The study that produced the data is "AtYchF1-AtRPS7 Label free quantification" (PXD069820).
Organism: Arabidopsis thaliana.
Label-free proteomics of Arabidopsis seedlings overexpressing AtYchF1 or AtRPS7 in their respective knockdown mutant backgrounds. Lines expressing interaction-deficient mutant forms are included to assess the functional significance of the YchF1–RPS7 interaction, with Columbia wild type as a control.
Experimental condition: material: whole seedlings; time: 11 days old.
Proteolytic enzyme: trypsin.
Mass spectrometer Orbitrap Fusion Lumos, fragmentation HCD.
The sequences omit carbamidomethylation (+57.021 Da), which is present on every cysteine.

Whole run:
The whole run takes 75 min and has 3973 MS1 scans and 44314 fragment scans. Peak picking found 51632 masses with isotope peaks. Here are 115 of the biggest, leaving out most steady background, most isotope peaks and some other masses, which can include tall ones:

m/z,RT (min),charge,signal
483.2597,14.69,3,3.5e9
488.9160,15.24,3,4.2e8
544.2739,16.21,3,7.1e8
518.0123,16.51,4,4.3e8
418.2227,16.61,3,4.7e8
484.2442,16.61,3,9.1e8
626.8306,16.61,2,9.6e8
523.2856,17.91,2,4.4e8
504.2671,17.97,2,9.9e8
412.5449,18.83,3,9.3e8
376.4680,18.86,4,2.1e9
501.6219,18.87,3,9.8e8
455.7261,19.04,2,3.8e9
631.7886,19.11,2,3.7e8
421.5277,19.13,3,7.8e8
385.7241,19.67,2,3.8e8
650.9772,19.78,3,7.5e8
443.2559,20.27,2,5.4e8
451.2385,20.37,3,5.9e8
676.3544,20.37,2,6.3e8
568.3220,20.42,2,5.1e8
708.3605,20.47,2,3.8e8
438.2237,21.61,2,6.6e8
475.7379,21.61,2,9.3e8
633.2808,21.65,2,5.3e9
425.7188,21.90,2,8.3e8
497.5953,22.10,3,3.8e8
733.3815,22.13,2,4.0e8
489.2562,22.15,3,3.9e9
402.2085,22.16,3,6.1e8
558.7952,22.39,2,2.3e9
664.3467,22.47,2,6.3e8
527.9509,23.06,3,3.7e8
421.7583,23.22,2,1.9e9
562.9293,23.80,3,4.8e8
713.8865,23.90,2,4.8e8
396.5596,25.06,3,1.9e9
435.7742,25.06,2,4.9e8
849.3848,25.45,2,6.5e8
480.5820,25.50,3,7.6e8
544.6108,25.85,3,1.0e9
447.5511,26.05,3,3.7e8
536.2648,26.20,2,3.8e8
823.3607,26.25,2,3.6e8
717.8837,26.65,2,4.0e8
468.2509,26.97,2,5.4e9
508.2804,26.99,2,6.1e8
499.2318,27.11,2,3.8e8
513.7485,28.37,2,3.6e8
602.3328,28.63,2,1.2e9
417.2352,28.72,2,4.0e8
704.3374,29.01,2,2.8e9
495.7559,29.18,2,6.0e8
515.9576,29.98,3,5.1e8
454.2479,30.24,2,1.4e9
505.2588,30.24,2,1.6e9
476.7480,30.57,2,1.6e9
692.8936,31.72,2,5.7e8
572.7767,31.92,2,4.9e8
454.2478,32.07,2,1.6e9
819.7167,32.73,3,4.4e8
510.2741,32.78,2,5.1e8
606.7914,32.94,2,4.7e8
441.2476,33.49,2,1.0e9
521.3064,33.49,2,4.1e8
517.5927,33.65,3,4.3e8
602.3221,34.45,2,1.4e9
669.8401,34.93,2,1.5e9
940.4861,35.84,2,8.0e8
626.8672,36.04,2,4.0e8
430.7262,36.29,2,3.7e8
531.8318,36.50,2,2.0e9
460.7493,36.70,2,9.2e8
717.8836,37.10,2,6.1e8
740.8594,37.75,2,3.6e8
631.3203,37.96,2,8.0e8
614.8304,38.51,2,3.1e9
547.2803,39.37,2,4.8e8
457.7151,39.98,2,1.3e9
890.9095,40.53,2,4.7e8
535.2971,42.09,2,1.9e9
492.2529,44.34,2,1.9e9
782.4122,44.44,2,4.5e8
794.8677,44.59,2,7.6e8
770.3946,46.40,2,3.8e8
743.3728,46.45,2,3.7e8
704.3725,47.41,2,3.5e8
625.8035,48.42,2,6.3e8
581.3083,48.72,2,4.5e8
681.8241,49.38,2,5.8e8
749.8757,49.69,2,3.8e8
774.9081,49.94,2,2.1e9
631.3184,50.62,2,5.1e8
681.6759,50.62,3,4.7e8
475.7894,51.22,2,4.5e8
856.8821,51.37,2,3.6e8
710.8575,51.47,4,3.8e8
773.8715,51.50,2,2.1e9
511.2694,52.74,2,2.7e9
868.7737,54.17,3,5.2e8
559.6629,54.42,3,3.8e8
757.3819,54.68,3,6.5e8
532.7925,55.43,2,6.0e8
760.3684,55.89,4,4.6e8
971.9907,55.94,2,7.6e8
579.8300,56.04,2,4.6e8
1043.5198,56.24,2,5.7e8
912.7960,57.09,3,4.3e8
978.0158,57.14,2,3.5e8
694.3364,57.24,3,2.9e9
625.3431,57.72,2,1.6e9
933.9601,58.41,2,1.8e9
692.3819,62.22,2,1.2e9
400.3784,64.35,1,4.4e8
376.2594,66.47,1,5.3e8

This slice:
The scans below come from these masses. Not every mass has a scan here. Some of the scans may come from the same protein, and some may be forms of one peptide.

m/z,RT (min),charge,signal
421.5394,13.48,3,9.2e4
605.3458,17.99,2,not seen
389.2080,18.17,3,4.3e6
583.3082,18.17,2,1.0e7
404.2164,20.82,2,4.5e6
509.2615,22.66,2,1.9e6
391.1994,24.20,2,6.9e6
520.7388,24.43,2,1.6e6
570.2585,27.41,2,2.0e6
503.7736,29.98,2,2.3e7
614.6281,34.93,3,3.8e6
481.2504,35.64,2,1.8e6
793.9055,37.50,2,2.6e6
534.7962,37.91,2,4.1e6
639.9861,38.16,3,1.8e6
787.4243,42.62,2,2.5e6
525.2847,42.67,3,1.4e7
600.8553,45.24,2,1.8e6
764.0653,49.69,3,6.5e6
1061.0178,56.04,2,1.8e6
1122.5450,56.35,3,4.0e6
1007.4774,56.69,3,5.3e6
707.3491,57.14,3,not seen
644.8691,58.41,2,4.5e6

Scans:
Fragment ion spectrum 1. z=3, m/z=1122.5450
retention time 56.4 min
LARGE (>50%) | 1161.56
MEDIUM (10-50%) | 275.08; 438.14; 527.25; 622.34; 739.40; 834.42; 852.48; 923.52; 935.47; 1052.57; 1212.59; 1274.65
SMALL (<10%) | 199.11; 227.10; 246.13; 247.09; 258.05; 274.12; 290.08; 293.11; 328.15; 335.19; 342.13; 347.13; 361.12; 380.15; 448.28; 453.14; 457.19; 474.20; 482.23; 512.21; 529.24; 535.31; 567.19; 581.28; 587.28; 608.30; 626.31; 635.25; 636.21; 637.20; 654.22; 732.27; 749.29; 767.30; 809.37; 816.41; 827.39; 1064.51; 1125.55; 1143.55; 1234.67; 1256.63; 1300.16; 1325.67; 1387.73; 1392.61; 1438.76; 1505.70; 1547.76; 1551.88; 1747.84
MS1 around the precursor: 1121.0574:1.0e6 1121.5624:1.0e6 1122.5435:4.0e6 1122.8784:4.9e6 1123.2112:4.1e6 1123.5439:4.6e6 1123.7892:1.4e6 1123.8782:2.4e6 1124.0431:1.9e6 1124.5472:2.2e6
Fragment annotation:
  199.11 int TP
  227.10 int PE
  246.13 int CI-CO
  247.09 a(2)
  258.05 b(2)-NH3
  274.12 int CI
  275.08 b(2)
  290.08 int EC
  293.11 int YE
  328.15 int PET
  335.19 y(3)
  342.13 int PED
  361.12 int AEC
  380.15 int YES
  438.14 b(3)
  448.28 y(4)
  453.14 int CYE
  474.20 int LAEC
  527.25 int PEDGK
  535.31 y(5)
  567.19 b(4)
  581.28 y(11)(2+)
  622.34 y(6)
  626.31 int PEDGKV
  636.21 b(5)-H2O
  654.22 b(5)
  749.29 b(6)-H2O
  767.30 b(6)
  816.41 y(8)-H2O
  834.42 y(8)
  935.47 y(9)
  1064.51 y(10)
  1143.55 y(11)-H2O
  1161.56 y(11)
  1256.63 y(12)-H2O
  1274.65 y(12)
  1300.16 y(24)(2+)
  1387.73 y(13)
  1392.61 b(12)
  1505.70 b(13)
  1547.76 y(14)
  1747.84 y(16)
What it could be:
1. NCYESLPEDGKVILAECILPETPDSSLSTK | confident
From: Flavone 3'-O-methyltransferase 1 (OMT1, Q9FK25)

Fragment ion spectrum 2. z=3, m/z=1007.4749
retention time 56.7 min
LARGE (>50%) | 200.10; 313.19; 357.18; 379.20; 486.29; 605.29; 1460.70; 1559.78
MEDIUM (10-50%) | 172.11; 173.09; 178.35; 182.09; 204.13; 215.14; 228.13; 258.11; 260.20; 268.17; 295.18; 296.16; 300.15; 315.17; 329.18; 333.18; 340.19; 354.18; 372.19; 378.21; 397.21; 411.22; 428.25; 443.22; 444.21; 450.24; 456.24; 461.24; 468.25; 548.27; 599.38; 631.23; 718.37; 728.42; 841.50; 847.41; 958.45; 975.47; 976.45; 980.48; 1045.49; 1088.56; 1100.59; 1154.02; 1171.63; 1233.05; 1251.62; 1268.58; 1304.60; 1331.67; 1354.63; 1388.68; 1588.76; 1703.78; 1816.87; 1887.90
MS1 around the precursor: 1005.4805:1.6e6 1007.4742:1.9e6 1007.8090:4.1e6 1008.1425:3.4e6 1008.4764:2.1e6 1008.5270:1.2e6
Fragment annotation:
  172.11 a(2)
  173.09 int TA
  182.09 b(2)-H2O
  200.10 b(2)
  204.13 y(2)
  215.14 int IT
  258.11 int QE
  295.18 b(3)-H2O
  296.16 b(3)-NH3
  300.15 int ALD
  313.19 b(3)
  315.17 y(3)-H2O
  333.18 y(3)
  397.21 b(4)-NH3
  443.22 y(4)-H2O
  444.21 y(4)-NH3
  461.24 y(4)
  548.27 y(5)
  605.29 y(6)
  718.37 y(7)
  847.41 y(8)
  958.45 y(9)-NH3
  975.47 y(9)
  1045.49 y(19)(2+)
  1088.56 y(10)
  1154.02 y(21)(2+)
  1233.05 y(23)(2+)
  1251.62 y(11)
  1268.58 y(24)(2+)
  1354.63 y(26)(2+)
  1388.68 y(12)
  1588.76 y(14)
  1703.78 y(15)
  1816.87 y(16)
  1887.90 y(17)
What it could be:
1. QAITAAGTGCMAALDAEHYLQEIGSQEGK | confident
From: Thioredoxin reductase 2 (NTR2, Q39242)

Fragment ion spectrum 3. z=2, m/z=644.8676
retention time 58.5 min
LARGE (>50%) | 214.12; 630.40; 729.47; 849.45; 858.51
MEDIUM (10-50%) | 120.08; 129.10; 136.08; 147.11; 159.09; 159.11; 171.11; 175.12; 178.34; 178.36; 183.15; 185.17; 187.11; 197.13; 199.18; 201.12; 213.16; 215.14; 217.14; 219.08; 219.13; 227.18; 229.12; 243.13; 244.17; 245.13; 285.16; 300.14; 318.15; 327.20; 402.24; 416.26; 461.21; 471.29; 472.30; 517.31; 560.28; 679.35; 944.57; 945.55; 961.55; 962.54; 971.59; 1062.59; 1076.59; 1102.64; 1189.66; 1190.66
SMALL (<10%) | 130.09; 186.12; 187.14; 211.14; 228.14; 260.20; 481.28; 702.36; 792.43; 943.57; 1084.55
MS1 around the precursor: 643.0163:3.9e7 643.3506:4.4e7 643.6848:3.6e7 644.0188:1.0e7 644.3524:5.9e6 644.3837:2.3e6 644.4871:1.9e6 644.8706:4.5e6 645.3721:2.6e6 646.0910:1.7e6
Fragment annotation:
  159.11 a(2)
  175.12 y(1)
  187.11 b(2)
  300.14 b(3)-H2O
  318.15 b(3)
  416.26 y(3)
  461.21 int SMLE
  517.31 y(4)
  560.28 b(5)
  630.40 y(5)
  729.47 y(6)
  858.51 y(7)
  971.59 y(8)
  1102.64 y(9)
  1189.66 y(10)
  1190.66 y(10) M+1
What it could be:
1. VSMLEVITQLR | confident
From: Inositol-tetrakisphosphate 1-kinase 1 (ITPK1, Q9SBA5)

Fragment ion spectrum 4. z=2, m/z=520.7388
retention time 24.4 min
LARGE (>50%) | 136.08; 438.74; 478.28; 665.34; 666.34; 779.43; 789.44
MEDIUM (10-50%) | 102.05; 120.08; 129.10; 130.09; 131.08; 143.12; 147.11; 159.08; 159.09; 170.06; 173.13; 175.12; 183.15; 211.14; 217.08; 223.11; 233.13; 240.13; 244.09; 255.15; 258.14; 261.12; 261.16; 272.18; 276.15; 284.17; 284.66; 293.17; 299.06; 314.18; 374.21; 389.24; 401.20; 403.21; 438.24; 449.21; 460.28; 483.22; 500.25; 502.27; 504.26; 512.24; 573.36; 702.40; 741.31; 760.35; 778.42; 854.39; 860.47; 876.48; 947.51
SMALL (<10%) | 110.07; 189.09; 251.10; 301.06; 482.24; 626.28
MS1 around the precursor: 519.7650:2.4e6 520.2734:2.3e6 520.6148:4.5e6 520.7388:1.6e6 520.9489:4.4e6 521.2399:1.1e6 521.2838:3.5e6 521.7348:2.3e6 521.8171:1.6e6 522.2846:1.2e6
Fragment annotation:
  129.10 y(1)-H2O
  130.09 y(1)-NH3
  136.08 immonium Y
  147.11 y(1)
  159.09 immonium W
  261.12 y(4)-H2O(2+)
  261.16 y(2)
  272.18 a(2)
  626.28 y(5)
  741.31 y(6)
  854.39 y(7)
What it could be:
1. WLDSYDNK | confident
From: Succinate-semialdehyde dehydrogenase, mitochondrial (ALDH5F1, Q9SAK4)
Apparently also in the isolation window: QKNEISASELALEK/3 at m/z 520.61, with y(2) 276.15, y(3) 389.24, y(4) 460.28, b(4) 500.25, y(5) 573.36, y(6) 702.40, y(7) 789.44, y(8) 860.47, y(9) 947.51

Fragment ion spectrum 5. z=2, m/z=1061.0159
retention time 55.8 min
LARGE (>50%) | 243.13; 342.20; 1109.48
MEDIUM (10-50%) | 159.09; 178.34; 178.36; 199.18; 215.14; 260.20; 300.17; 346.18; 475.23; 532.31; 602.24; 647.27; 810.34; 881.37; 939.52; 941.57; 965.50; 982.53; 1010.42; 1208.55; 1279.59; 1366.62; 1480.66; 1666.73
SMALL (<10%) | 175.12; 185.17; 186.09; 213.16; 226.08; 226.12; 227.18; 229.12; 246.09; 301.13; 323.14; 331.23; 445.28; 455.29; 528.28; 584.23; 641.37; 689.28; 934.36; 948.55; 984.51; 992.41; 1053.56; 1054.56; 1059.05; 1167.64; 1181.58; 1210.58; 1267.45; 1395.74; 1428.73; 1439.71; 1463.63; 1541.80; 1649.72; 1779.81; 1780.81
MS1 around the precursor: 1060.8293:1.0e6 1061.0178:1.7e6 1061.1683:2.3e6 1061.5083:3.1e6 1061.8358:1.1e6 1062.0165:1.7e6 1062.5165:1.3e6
Fragment annotation:
  159.09 immonium W
  175.12 y(1)
  185.17 int VI-CO
  213.16 int VI
  215.14 a(2)
  229.12 int EV
  243.13 b(2)
  300.17 int IW
  301.13 int WN
  342.20 b(3)
  346.18 y(3)
  455.29 b(4)
  475.23 y(4)
  528.28 int EVIW
  641.37 b(5)
  647.27 y(6)
  810.34 y(7)
  881.37 y(8)
  992.41 y(9)-H2O
  1010.42 y(9)
  1109.48 y(10)
  1208.55 y(11)
  1279.59 y(12)
  1366.62 y(13)
  1463.63 y(14)-NH3
  1480.66 y(14)
  1649.72 y(15)-NH3
  1666.73 y(15)
  1779.81 y(16)
  1780.81 y(16) M+1
What it could be:
1. IEVIWNSAVVEAYGDENGR | confident
From: Thioredoxin reductase 2 (NTR2, Q39242)

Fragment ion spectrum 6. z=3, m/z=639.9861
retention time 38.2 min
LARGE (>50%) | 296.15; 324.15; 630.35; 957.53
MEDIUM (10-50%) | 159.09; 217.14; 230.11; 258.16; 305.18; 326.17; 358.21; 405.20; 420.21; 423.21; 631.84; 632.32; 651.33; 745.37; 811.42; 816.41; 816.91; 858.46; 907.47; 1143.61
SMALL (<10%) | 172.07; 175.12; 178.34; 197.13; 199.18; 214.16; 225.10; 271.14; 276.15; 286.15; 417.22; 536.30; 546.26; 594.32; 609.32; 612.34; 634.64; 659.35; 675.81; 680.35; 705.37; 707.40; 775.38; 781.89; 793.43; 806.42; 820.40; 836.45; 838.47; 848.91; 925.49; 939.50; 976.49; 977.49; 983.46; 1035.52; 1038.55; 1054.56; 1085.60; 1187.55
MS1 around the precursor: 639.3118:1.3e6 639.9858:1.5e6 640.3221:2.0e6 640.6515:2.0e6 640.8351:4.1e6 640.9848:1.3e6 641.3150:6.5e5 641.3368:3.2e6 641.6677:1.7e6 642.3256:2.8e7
Fragment annotation:
  172.07 b(1)
  271.14 b(2)
  358.21 y(4)
  609.32 y(6)
  680.35 y(7)
  793.43 y(8)
  820.40 b(14)-H2O(2+)
  848.91 b(15)-H2O(2+)
What it could be:
1. (+43.01)-QVVHVDCIMLAHNPGGK | tentative
From: Flavone 3'-O-methyltransferase 1 (OMT1, Q9FK25), if the peptide is right

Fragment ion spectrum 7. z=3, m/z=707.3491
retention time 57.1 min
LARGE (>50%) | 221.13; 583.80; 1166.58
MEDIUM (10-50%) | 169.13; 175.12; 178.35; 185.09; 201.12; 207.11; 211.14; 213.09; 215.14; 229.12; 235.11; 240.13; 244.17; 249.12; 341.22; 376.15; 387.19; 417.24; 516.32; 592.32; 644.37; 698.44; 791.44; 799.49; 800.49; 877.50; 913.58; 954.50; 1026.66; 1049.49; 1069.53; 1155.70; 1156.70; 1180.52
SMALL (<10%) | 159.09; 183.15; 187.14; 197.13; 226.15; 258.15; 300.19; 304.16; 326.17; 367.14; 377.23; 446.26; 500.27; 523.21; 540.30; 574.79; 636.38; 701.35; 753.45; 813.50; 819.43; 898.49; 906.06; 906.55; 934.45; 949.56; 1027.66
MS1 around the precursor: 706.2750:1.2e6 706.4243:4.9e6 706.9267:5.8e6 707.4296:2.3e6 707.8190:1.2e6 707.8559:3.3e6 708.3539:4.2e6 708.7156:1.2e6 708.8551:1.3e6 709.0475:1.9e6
Fragment annotation: none made
What it could be: not identified
Seems to contain ions of: TFPDYFQVLER/2 at m/z 707.86, with y(1) 175.12, b(2) 249.12, y(2) 304.16, y(3) 417.24, y(4) 516.32, y(5) 644.37, y(6) 791.44, y(7) 954.50, y(8) 1069.53, y(9) 1166.58

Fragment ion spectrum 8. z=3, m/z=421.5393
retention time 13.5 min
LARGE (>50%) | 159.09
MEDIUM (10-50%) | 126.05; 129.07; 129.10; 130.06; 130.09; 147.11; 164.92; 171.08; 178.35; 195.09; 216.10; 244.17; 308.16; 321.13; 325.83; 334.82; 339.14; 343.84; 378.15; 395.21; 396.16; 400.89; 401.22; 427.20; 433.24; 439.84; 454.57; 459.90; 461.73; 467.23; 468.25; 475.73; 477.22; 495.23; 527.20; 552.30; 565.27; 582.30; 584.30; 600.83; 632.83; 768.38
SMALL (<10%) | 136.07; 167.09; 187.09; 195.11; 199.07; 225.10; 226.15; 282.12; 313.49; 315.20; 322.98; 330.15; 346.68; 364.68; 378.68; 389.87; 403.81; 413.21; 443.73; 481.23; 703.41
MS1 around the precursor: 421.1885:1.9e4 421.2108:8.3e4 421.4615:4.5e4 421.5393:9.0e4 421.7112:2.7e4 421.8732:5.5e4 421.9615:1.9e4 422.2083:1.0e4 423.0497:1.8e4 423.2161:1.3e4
Fragment annotation:
  129.10 y(1)-H2O
  130.09 y(1)-NH3
  147.11 y(1)
  159.09 immonium W
  167.09 a(2)
  195.09 b(2)
  226.15 y(2)-H2O
  244.17 y(2)
  282.12 b(3)
  321.13 int HSN-H2O
  339.14 int HSN
  378.15 b(4)-H2O
  396.16 b(4)
  467.23 a(5)
  468.25 y(4)
  477.22 b(5)-H2O
  495.23 b(5)
  565.27 y(5)-NH3
  582.30 y(5)
  768.38 y(6)
What it could be:
1. GHSNVWNSHPK | confident
From: Small ribosomal subunit protein uS14z/uS14y/uS14x (RPS29A, Q680P8)

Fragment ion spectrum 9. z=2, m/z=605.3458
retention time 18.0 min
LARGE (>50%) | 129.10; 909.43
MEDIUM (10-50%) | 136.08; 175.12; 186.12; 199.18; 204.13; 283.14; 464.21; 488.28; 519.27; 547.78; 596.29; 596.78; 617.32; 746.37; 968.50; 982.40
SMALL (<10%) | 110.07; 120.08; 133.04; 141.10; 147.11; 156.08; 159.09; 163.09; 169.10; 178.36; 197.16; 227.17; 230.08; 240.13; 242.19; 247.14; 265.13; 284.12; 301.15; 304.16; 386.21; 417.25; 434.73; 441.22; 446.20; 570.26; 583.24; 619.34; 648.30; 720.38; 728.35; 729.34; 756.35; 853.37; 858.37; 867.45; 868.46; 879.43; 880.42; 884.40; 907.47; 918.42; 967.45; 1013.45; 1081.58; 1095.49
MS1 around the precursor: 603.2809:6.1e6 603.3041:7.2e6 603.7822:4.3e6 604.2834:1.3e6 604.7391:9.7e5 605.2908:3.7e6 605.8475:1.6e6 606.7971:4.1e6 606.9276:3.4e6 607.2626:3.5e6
Fragment annotation:
  120.08 immonium F
  129.10 y(1)-H2O
  147.11 y(1)
  186.12 y(2)-H2O
  204.13 y(2)
  242.19 b(2)
  619.34 y(7)
  720.38 y(8)
  867.45 y(9)
  968.50 y(10)
  1081.58 y(11)
What it could be:
1. KITFTGSTAVGK | fairly confident
From: Succinate-semialdehyde dehydrogenase, mitochondrial (ALDH5F1, Q9SAK4)

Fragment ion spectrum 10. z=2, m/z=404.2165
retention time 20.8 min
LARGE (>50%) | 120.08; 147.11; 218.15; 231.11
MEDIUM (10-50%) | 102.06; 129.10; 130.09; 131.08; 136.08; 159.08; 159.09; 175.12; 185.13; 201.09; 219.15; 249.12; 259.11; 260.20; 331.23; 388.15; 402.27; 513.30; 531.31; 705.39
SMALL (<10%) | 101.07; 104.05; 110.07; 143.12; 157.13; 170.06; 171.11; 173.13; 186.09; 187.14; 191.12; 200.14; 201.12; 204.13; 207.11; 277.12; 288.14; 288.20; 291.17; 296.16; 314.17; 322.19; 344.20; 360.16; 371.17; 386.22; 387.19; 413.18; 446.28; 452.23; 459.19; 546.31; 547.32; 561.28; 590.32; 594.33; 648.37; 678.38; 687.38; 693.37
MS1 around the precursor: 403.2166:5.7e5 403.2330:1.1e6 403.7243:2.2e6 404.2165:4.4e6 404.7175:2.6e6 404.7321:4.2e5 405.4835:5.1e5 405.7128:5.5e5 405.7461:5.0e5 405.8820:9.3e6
Fragment annotation:
  102.06 a(1)
  120.08 immonium F
  129.10 y(1)-H2O
  130.09 y(1)-NH3
  147.11 y(1)
  157.13 int AL-CO
  185.13 int AL
  200.14 y(2)-H2O
  201.09 int EA
  201.12 y(2)-NH3
  218.15 y(2)
  249.12 a(2)
  259.11 b(2)-H2O
  277.12 b(2)
  296.16 int EAL-H2O
  314.17 int EAL
  331.23 y(3)
  388.15 b(3)-H2O
  402.27 y(4)
  459.19 b(4)-H2O
  513.30 y(5)-H2O
  531.31 y(5)
  678.38 y(6)
What it could be:
1. EFEALAK | confident
From: Flavone 3'-O-methyltransferase 1 (OMT1, Q9FK25)
Apparently also in the isolation window: TGTTWLK/2 at m/z 403.72, with b(2) 159.08, y(2) 260.20, y(3) 446.28, y(4) 547.32, y(5) 648.37, y(6) 705.39

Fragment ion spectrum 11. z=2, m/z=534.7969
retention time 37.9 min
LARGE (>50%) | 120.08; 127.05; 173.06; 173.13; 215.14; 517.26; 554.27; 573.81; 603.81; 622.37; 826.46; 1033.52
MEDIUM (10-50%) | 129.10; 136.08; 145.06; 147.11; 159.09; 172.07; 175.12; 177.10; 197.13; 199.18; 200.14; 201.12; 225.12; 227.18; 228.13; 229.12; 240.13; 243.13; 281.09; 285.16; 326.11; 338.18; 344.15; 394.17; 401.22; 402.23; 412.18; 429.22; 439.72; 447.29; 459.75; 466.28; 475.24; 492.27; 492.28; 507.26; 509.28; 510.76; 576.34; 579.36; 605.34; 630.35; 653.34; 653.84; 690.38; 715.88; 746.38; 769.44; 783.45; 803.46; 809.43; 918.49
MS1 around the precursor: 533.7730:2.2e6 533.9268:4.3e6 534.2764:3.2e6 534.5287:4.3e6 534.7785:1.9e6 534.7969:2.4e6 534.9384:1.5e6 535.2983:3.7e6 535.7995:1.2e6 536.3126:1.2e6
Fragment annotation:
  120.08 immonium F
  136.08 immonium Y
  175.12 y(1)
  215.14 a(2)
  225.12 b(2)-H2O
  243.13 b(2)
  338.18 y(2)
  429.22 b(4)-H2O
  509.28 y(3)
  605.34 y(4)-NH3
  622.37 y(4)
  769.44 y(5)
  809.43 y(6)-NH3
  826.46 y(6)
What it could be:
1. EIGFIK(+43.01)YR | fairly confident
From: Small ribosomal subunit protein uS14z/uS14y/uS14x (RPS29A, Q680P8)

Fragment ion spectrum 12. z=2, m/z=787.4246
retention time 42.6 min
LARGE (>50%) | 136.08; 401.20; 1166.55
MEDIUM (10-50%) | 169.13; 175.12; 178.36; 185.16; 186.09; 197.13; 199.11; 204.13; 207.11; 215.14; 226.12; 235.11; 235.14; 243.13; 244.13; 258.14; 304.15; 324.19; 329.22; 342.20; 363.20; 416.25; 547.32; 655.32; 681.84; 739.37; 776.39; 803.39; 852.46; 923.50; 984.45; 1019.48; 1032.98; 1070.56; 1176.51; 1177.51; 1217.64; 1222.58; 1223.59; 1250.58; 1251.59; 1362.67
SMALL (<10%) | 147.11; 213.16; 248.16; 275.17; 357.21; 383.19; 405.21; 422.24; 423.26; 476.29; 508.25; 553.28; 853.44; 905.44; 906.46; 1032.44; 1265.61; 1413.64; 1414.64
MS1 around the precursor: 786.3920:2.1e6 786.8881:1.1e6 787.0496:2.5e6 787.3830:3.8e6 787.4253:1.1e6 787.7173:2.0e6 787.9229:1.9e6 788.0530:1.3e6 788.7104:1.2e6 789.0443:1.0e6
Fragment annotation:
  147.11 y(1)
  226.12 b(3)-H2O
  244.13 b(3)
  248.16 y(2)
  329.22 a(4)
  357.21 b(4)
  416.25 y(4)
  739.37 y(7)
  852.46 y(8)
  906.46 y(9)-NH3
  923.50 y(9)
  1070.56 y(10)
  1217.64 y(11)
What it could be:
1. VSGLFFAIGHEPATK | confident
From: Thioredoxin reductase 2 (NTR2, Q39242) (or a close relative)

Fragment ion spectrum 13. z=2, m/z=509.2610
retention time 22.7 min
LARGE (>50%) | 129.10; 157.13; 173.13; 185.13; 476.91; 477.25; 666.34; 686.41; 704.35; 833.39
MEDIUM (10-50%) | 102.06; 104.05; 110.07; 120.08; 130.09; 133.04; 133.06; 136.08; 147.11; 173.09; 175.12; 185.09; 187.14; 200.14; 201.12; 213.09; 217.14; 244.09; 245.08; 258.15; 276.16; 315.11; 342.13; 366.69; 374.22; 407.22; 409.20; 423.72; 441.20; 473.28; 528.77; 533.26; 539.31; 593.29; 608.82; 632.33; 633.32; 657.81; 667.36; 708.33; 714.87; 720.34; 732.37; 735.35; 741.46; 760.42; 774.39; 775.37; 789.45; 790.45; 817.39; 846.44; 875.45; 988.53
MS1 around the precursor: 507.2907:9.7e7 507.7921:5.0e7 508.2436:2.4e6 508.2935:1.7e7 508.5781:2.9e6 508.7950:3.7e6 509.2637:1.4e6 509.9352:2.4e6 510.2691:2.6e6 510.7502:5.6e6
Fragment annotation:
  102.06 immonium E
  129.10 y(1)-H2O
  130.09 y(1)-NH3
  147.11 y(1)
  173.13 a(2)
  201.12 b(2)
  258.15 y(2)-H2O
  276.16 y(2)
  409.20 y(7)(2+)
  720.34 y(6)
  817.39 y(7)
What it could be:
1. SLPDISEEK | fairly confident
From: Inositol-tetrakisphosphate 1-kinase 1 (ITPK1, Q9SBA5)
Apparently also in the isolation window: VPDEVIDKVQEEK/3 at m/z 509.94, with b(4) 441.20, y(4) 533.26, y(5) 632.33, y(6) 760.42, y(7) 875.45, y(8) 988.53

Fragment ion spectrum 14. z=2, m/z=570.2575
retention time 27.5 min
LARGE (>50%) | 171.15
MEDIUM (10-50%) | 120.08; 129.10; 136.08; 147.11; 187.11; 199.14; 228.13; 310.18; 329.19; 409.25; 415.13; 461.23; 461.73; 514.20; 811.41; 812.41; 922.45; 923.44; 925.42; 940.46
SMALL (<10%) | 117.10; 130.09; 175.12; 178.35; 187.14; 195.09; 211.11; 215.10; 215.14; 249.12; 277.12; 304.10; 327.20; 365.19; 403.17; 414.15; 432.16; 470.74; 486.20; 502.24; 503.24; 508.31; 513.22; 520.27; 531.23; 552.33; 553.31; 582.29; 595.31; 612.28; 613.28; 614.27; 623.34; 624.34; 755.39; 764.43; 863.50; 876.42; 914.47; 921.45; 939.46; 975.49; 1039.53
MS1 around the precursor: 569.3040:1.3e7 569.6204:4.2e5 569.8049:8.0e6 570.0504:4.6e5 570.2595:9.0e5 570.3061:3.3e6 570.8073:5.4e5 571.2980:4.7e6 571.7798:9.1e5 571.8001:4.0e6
Fragment annotation:
  129.10 y(1)-H2O
  130.09 y(1)-NH3
  147.11 y(1)
  187.11 a(2)
  215.10 b(2)
  365.19 y(3)
  925.42 y(8)
What it could be:
1. DVSDNMIMSK | fairly confident
From: Succinate-semialdehyde dehydrogenase, mitochondrial (ALDH5F1, Q9SAK4)
Apparently also in the isolation window: VVQGMDVVYK/2 at m/z 569.30, with b(2) 199.14, y(2) 310.18, b(3) 327.20, y(3) 409.25, y(4) 508.31, y(5) 623.34, y(7) 811.41, y(8) 939.46

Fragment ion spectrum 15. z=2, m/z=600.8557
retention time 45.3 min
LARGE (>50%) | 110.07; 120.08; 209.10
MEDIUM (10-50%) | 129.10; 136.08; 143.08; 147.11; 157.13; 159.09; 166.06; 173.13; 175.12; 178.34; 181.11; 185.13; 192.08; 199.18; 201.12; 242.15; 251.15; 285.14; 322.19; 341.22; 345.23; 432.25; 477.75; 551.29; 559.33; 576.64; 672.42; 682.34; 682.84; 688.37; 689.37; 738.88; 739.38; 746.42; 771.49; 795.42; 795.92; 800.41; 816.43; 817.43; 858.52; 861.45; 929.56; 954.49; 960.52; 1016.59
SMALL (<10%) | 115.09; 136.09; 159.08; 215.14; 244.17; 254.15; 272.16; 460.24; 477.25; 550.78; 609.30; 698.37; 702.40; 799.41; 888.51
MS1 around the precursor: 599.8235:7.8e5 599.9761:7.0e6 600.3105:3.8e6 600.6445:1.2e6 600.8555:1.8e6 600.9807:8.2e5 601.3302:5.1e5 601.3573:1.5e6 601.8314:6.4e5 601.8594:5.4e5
Fragment annotation:
  129.10 y(1)-H2O
  147.11 y(1)
  157.13 a(2)
  185.13 b(2)
  244.17 a(3)
  254.15 b(3)-H2O
  272.16 b(3)
  559.33 y(5)
  672.42 y(6)
  771.49 y(7)
  858.52 y(8)
  929.56 y(9)
  1016.59 y(10)
What it could be:
1. LASASVLPMALK | confident
From: Flavone 3'-O-methyltransferase 1 (OMT1, Q9FK25)

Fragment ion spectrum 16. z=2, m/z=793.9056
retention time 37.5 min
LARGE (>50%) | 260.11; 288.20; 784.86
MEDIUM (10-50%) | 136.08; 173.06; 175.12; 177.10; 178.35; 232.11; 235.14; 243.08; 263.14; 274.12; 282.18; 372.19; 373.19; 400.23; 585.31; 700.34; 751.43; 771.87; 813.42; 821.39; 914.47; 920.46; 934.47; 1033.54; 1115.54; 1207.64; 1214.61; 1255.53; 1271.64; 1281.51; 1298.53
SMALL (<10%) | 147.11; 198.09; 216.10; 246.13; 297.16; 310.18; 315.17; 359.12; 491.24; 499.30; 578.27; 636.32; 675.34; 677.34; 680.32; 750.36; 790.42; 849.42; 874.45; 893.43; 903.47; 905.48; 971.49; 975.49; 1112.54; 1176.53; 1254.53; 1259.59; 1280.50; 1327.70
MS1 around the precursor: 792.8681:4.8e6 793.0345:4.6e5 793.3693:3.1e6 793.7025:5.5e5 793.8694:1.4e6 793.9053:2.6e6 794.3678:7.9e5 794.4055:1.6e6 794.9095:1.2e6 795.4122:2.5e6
Fragment annotation:
  136.08 immonium Y
  232.11 a(2)
  260.11 b(2)
  297.16 int GPAA
  373.19 b(3)
  675.34 y(6)
  914.47 y(9)
  971.49 y(10)
  1115.54 y(12)
  1214.61 y(13)
  1327.70 y(14)
What it could be:
1. VCIVGSGPAAHTAAIY | fairly confident
From: Thioredoxin reductase 2 (NTR2, Q39242)

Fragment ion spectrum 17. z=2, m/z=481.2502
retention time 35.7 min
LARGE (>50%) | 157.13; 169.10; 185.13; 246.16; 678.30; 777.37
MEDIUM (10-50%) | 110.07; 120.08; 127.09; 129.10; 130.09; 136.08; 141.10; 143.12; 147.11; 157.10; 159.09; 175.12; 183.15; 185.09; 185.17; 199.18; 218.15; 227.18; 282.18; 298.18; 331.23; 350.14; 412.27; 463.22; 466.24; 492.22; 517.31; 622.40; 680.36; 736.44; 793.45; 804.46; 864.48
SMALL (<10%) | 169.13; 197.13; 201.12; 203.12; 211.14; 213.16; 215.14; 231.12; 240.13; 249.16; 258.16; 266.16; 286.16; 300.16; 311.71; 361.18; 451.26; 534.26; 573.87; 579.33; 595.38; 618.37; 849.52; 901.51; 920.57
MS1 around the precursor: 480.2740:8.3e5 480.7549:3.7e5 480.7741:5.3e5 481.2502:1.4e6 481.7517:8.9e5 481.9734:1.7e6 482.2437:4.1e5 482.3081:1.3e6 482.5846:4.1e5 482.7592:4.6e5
Fragment annotation:
  157.13 a(2)
  159.09 immonium W
  175.12 y(1)
  185.13 b(2)
  246.16 y(2)
  361.18 y(3)
  492.22 y(4)
  678.30 y(5)
  777.37 y(6)
What it could be:
1. AIVWMDAR | confident
From: Glycerol kinase (GLPK, Q9M8L4)
Apparently also in the isolation window: SPLLLALNPIHKK/3 at m/z 481.97, with y(1) 147.11, b(2) 185.09, b(3) 298.18, y(3) 412.27, b(6) 595.38, y(5) 622.40, y(6) 736.44, y(8) 920.57

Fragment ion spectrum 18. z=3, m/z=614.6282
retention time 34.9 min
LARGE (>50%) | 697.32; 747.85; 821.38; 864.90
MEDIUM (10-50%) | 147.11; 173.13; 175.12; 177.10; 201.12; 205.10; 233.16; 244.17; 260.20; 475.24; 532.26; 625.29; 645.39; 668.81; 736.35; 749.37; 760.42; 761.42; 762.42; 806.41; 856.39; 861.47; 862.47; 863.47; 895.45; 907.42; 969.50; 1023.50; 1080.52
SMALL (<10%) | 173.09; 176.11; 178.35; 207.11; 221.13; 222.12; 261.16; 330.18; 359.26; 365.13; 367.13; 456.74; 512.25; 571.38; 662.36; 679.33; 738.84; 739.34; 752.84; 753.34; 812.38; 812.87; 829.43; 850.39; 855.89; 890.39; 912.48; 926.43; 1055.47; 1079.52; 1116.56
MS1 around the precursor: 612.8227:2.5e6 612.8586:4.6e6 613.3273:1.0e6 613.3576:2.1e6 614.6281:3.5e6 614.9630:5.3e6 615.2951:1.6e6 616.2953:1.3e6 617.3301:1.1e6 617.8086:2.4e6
Fragment annotation: none made
What it could be: no peptide assigned

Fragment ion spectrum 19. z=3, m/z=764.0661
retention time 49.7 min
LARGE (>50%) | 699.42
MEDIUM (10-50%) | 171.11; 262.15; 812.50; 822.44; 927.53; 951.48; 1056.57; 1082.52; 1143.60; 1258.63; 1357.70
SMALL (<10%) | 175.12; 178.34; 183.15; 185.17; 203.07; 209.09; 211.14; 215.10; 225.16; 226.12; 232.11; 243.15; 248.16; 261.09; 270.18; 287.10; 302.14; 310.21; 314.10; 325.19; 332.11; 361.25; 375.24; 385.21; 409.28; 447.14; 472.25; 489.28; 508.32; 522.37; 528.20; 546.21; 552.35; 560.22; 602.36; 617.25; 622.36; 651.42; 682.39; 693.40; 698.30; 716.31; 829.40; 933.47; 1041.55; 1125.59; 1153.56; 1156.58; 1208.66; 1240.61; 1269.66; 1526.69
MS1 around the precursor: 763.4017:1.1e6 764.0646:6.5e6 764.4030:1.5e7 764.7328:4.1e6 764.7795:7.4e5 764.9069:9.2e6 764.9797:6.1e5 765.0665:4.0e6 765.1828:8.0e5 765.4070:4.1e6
Fragment annotation:
  226.12 b(2)-NH3
  243.15 b(2)
  248.16 y(2)
  361.25 y(3)
  508.32 y(4)
  552.35 b(5)
  622.36 y(5)
  651.42 b(6)
  693.40 y(6)
  822.44 y(7)
  933.47 y(8)-H2O
  951.48 y(8)
  1082.52 y(9)
  1153.56 y(10)
  1208.66 b(13)
  1526.69 y(15)
What it could be:
1. NKPLVVIGGGDSAMEEANFLTK | confident
From: Thioredoxin reductase 2 (NTR2, Q39242)
Apparently also in the isolation window: GIVDSEDLPLNISR/2 at m/z 764.40, with b(2) 171.11, y(1) 175.12, y(2) 262.15, b(3) 270.18, y(3) 375.24, b(4) 385.21, b(5) 472.25, y(4) 489.28, y(5) 602.36, y(6) 699.42, b(7) 716.31, y(7) 812.50, b(8) 829.40, y(8) 927.53, y(9) 1056.57, y(10) 1143.60, y(11) 1258.63, y(12) 1357.70

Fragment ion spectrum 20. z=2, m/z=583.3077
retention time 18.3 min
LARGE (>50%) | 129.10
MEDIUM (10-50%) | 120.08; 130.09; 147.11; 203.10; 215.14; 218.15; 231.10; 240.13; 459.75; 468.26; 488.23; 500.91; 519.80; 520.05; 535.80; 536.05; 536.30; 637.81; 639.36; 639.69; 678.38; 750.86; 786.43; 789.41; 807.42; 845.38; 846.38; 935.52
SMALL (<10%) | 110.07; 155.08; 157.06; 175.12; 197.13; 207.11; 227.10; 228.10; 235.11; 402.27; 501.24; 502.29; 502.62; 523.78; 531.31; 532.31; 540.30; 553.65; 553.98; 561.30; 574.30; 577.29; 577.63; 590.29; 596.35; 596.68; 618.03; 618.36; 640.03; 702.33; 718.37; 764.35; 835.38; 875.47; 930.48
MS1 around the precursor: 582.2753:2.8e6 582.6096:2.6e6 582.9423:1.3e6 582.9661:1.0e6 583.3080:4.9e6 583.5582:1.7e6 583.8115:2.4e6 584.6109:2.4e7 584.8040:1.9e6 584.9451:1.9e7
Compared with scan 10, this peptide measures about 358.18 Da heavier. Shared peaks include scan 10's y(1), y(2), y(4), y(5) and y(6).
Fragment annotation:
  120.08 immonium F
  129.10 y(1)-H2O
  130.09 y(1)-NH3
  147.11 y(1)
  203.10 a(2)
  218.15 y(2)
  231.10 b(2)
  402.27 y(4)
  459.75 y(8)-NH3(2+)
  468.26 y(8)(2+)
  488.23 b(4)
  523.78 y(9)-H2O(2+)
  531.31 y(5)
  574.30 precursor-H2O(2+)
  678.38 y(6)
  764.35 b(6)
  789.41 y(7)-H2O
  807.42 y(7)
  835.38 b(7)
  935.52 y(8)
What it could be:
1. TEKEFEALAK | confident
From: Flavone 3'-O-methyltransferase 1 (OMT1, Q9FK25)

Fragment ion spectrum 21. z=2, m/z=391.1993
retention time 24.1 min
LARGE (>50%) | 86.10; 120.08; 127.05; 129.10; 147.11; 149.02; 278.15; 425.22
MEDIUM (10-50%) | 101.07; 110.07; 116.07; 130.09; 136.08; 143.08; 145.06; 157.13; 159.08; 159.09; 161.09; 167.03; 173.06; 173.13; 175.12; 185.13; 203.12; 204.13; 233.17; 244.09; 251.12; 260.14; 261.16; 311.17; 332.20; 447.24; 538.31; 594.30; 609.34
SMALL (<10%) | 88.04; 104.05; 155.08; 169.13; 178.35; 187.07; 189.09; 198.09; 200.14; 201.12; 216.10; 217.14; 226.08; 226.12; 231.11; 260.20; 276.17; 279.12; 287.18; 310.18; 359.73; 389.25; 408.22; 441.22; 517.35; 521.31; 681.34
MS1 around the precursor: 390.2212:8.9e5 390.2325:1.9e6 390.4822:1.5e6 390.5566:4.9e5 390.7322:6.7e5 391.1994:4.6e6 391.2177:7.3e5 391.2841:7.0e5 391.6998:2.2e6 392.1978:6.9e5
Fragment annotation:
  86.10 immonium L/I
  88.04 immonium D
  104.05 immonium M
  120.08 immonium F
  129.10 y(1)-H2O
  130.09 y(1)-NH3
  145.06 a(2)
  147.11 y(1)
  157.13 int AI-CO
  159.08 int DA-CO
  173.06 b(2)
  185.13 int AI
  187.07 int DA
  216.10 a(3)
  226.08 b(3)-H2O
  233.17 int IF-CO
  244.09 b(3)
  251.12 int FM-CO
  260.14 y(2)-H2O
  261.16 int IF
  278.15 y(2)
  279.12 int FM
  332.20 int AIF
  425.22 y(3)
  538.31 y(4)
  609.34 y(5)
What it could be:
1. GDAIFMK | confident
From: Flavone 3'-O-methyltransferase 1 (OMT1, Q9FK25)

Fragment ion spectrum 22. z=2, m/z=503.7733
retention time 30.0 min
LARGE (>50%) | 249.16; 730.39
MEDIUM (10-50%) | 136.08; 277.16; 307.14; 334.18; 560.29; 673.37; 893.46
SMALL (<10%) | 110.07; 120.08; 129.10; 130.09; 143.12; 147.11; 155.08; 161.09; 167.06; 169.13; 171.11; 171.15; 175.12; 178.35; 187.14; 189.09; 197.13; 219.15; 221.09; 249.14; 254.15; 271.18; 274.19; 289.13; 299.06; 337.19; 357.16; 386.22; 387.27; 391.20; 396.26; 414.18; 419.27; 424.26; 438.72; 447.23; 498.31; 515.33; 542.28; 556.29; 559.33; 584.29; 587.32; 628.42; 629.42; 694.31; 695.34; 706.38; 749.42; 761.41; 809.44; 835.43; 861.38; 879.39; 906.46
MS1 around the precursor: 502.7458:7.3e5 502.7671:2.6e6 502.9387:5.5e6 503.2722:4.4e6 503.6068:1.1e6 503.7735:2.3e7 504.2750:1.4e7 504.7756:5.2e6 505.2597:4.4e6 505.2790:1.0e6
Fragment annotation:
  129.10 y(1)-H2O
  130.09 y(1)-NH3
  136.08 immonium Y
  143.12 int GL-CO
  147.11 y(1)
  155.08 int GP
  169.13 int PV-CO
  171.11 int GL
  197.13 int PV
  221.09 int YG
  249.16 a(2)
  254.15 int GPV
  277.16 b(2)
  289.13 y(2)-H2O
  307.14 y(2)
  334.18 b(3)
  337.19 y(6)(2+)
  357.16 int PVC
  391.20 int YGLG
  414.18 int GPVC
  438.72 y(8)-NH3(2+)
  447.23 y(8)(2+)
  560.29 y(5)
  673.37 y(6)
  730.39 y(7)
  893.46 y(8)
What it could be:
1. IYGLGPVCK | confident
From: Flavone 3'-O-methyltransferase 1 (OMT1, Q9FK25)
Apparently also in the isolation window: TSFKDDPSLQIVR/3 at m/z 502.60, with y(1) 175.12, b(2) 189.09, y(2) 274.19, y(3) 387.27, y(4) 515.33, y(5) 628.42, b(6) 694.31

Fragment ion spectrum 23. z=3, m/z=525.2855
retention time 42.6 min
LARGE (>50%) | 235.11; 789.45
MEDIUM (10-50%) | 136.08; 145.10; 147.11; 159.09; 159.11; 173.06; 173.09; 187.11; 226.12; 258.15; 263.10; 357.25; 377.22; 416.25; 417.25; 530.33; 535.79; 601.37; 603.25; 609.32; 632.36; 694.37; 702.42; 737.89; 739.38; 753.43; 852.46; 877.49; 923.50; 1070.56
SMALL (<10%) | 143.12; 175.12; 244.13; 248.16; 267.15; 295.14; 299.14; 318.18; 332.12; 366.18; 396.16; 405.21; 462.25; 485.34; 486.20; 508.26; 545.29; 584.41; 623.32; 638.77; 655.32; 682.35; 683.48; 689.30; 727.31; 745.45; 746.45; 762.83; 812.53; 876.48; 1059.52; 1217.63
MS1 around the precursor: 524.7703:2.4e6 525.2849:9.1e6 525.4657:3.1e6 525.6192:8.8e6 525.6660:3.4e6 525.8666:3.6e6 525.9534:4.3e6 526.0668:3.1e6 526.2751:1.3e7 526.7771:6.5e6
Same neutral mass as scan 12, at another charge and at about the same time. Recurring here: that scan's y(1), y(2), y(4), y(7), y(8), y(9), y(10) and y(11).
Fragment annotation:
  147.11 y(1)
  159.11 a(2)
  187.11 b(2)
  226.12 b(3)-H2O
  244.13 b(3)
  248.16 y(2)
  258.15 int SGL
  318.18 int GLF
  366.18 int FFA
  405.21 int SGLF
  416.25 y(4)
  462.25 y(9)(2+)
  535.79 y(10)(2+)
  545.29 y(5)
  609.32 y(11)(2+)
  682.35 y(6)
  694.37 y(13)(2+)
  737.89 y(14)(2+)
  739.38 y(7)
  852.46 y(8)
  923.50 y(9)
  1070.56 y(10)
  1217.63 y(11)
What it could be:
1. VSGLFFAIGHEPATK | confident
From: Thioredoxin reductase 2 (NTR2, Q39242) (or a close relative)
Apparently also in the isolation window: DFSTAILER/2 at m/z 526.27, with y(1) 175.12, b(2) 263.10, y(3) 417.25, y(4) 530.33, y(5) 601.37, y(6) 702.42, y(7) 789.45

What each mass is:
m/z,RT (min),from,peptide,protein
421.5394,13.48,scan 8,GHSNVWNSHPK,RPS29A
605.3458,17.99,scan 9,KITFTGSTAVGK,ALDH5F1
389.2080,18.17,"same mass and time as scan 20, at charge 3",TEKEFEALAK,OMT1
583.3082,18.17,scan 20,TEKEFEALAK,OMT1
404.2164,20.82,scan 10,EFEALAK,OMT1
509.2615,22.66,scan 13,SLPDISEEK,ITPK1
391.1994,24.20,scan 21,GDAIFMK,OMT1
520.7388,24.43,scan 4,WLDSYDNK,ALDH5F1
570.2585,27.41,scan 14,DVSDNMIMSK,ALDH5F1
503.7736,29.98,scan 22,IYGLGPVCK,OMT1
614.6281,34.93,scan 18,not assigned,-
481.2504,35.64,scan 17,AIVWMDAR,GLPK
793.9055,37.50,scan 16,VCIVGSGPAAHTAAIY,NTR2
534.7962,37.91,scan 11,EIGFIK(+43.01)YR,RPS29A
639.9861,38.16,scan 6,(+43.01)-QVVHVDCIMLAHNPGGK (only a guess),"OMT1, if the peptide is right"
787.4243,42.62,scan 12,VSGLFFAIGHEPATK,NTR2 (or a close relative)
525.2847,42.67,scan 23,VSGLFFAIGHEPATK,NTR2 (or a close relative)
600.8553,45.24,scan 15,LASASVLPMALK,OMT1
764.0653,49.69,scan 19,NKPLVVIGGGDSAMEEANFLTK,NTR2
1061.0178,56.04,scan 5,IEVIWNSAVVEAYGDENGR,NTR2
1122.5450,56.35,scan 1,NCYESLPEDGKVILAECILPETPDSSLSTK,OMT1
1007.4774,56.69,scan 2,QAITAAGTGCMAALDAEHYLQEIGSQEGK,NTR2
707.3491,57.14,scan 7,not assigned,-
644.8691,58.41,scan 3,VSMLEVITQLR,ITPK1

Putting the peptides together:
- Scans 1, 10, 15, 20, 21 and 22: 6 peptides of Flavone 3'-O-methyltransferase 1 (OMT1, Q9FK25). These scans cover residues 26-37, 103-111, 257-263, 280-309 and 329-338 of its 363 residues. Scan 6 may belong here too.
- Scans 2, 5, 12, 16, 19 and 23: 5 peptides of Thioredoxin reductase 2 (NTR2, Q39242). These scans cover residues 61-76, 209-230, 260-278, 298-312 and 353-381 of its 383 residues. 1 of the peptides could also come from a close relative.
- Scans 3 and 13: 2 peptides of Inositol-tetrakisphosphate 1-kinase 1 (ITPK1, Q9SBA5). These scans cover residues 96-106 and 203-211 of its 319 residues.
- Scans 4, 9 and 14: 3 peptides of Succinate-semialdehyde dehydrogenase, mitochondrial (ALDH5F1, Q9SAK4). These scans cover residues 61-68, 270-281 and 417-426 of its 528 residues.
- Scans 8 and 11: 2 peptides of Small ribosomal subunit protein uS14z/uS14y/uS14x (RPS29A, Q680P8). These scans cover residues 2-12 and 49-56 of its 56 residues.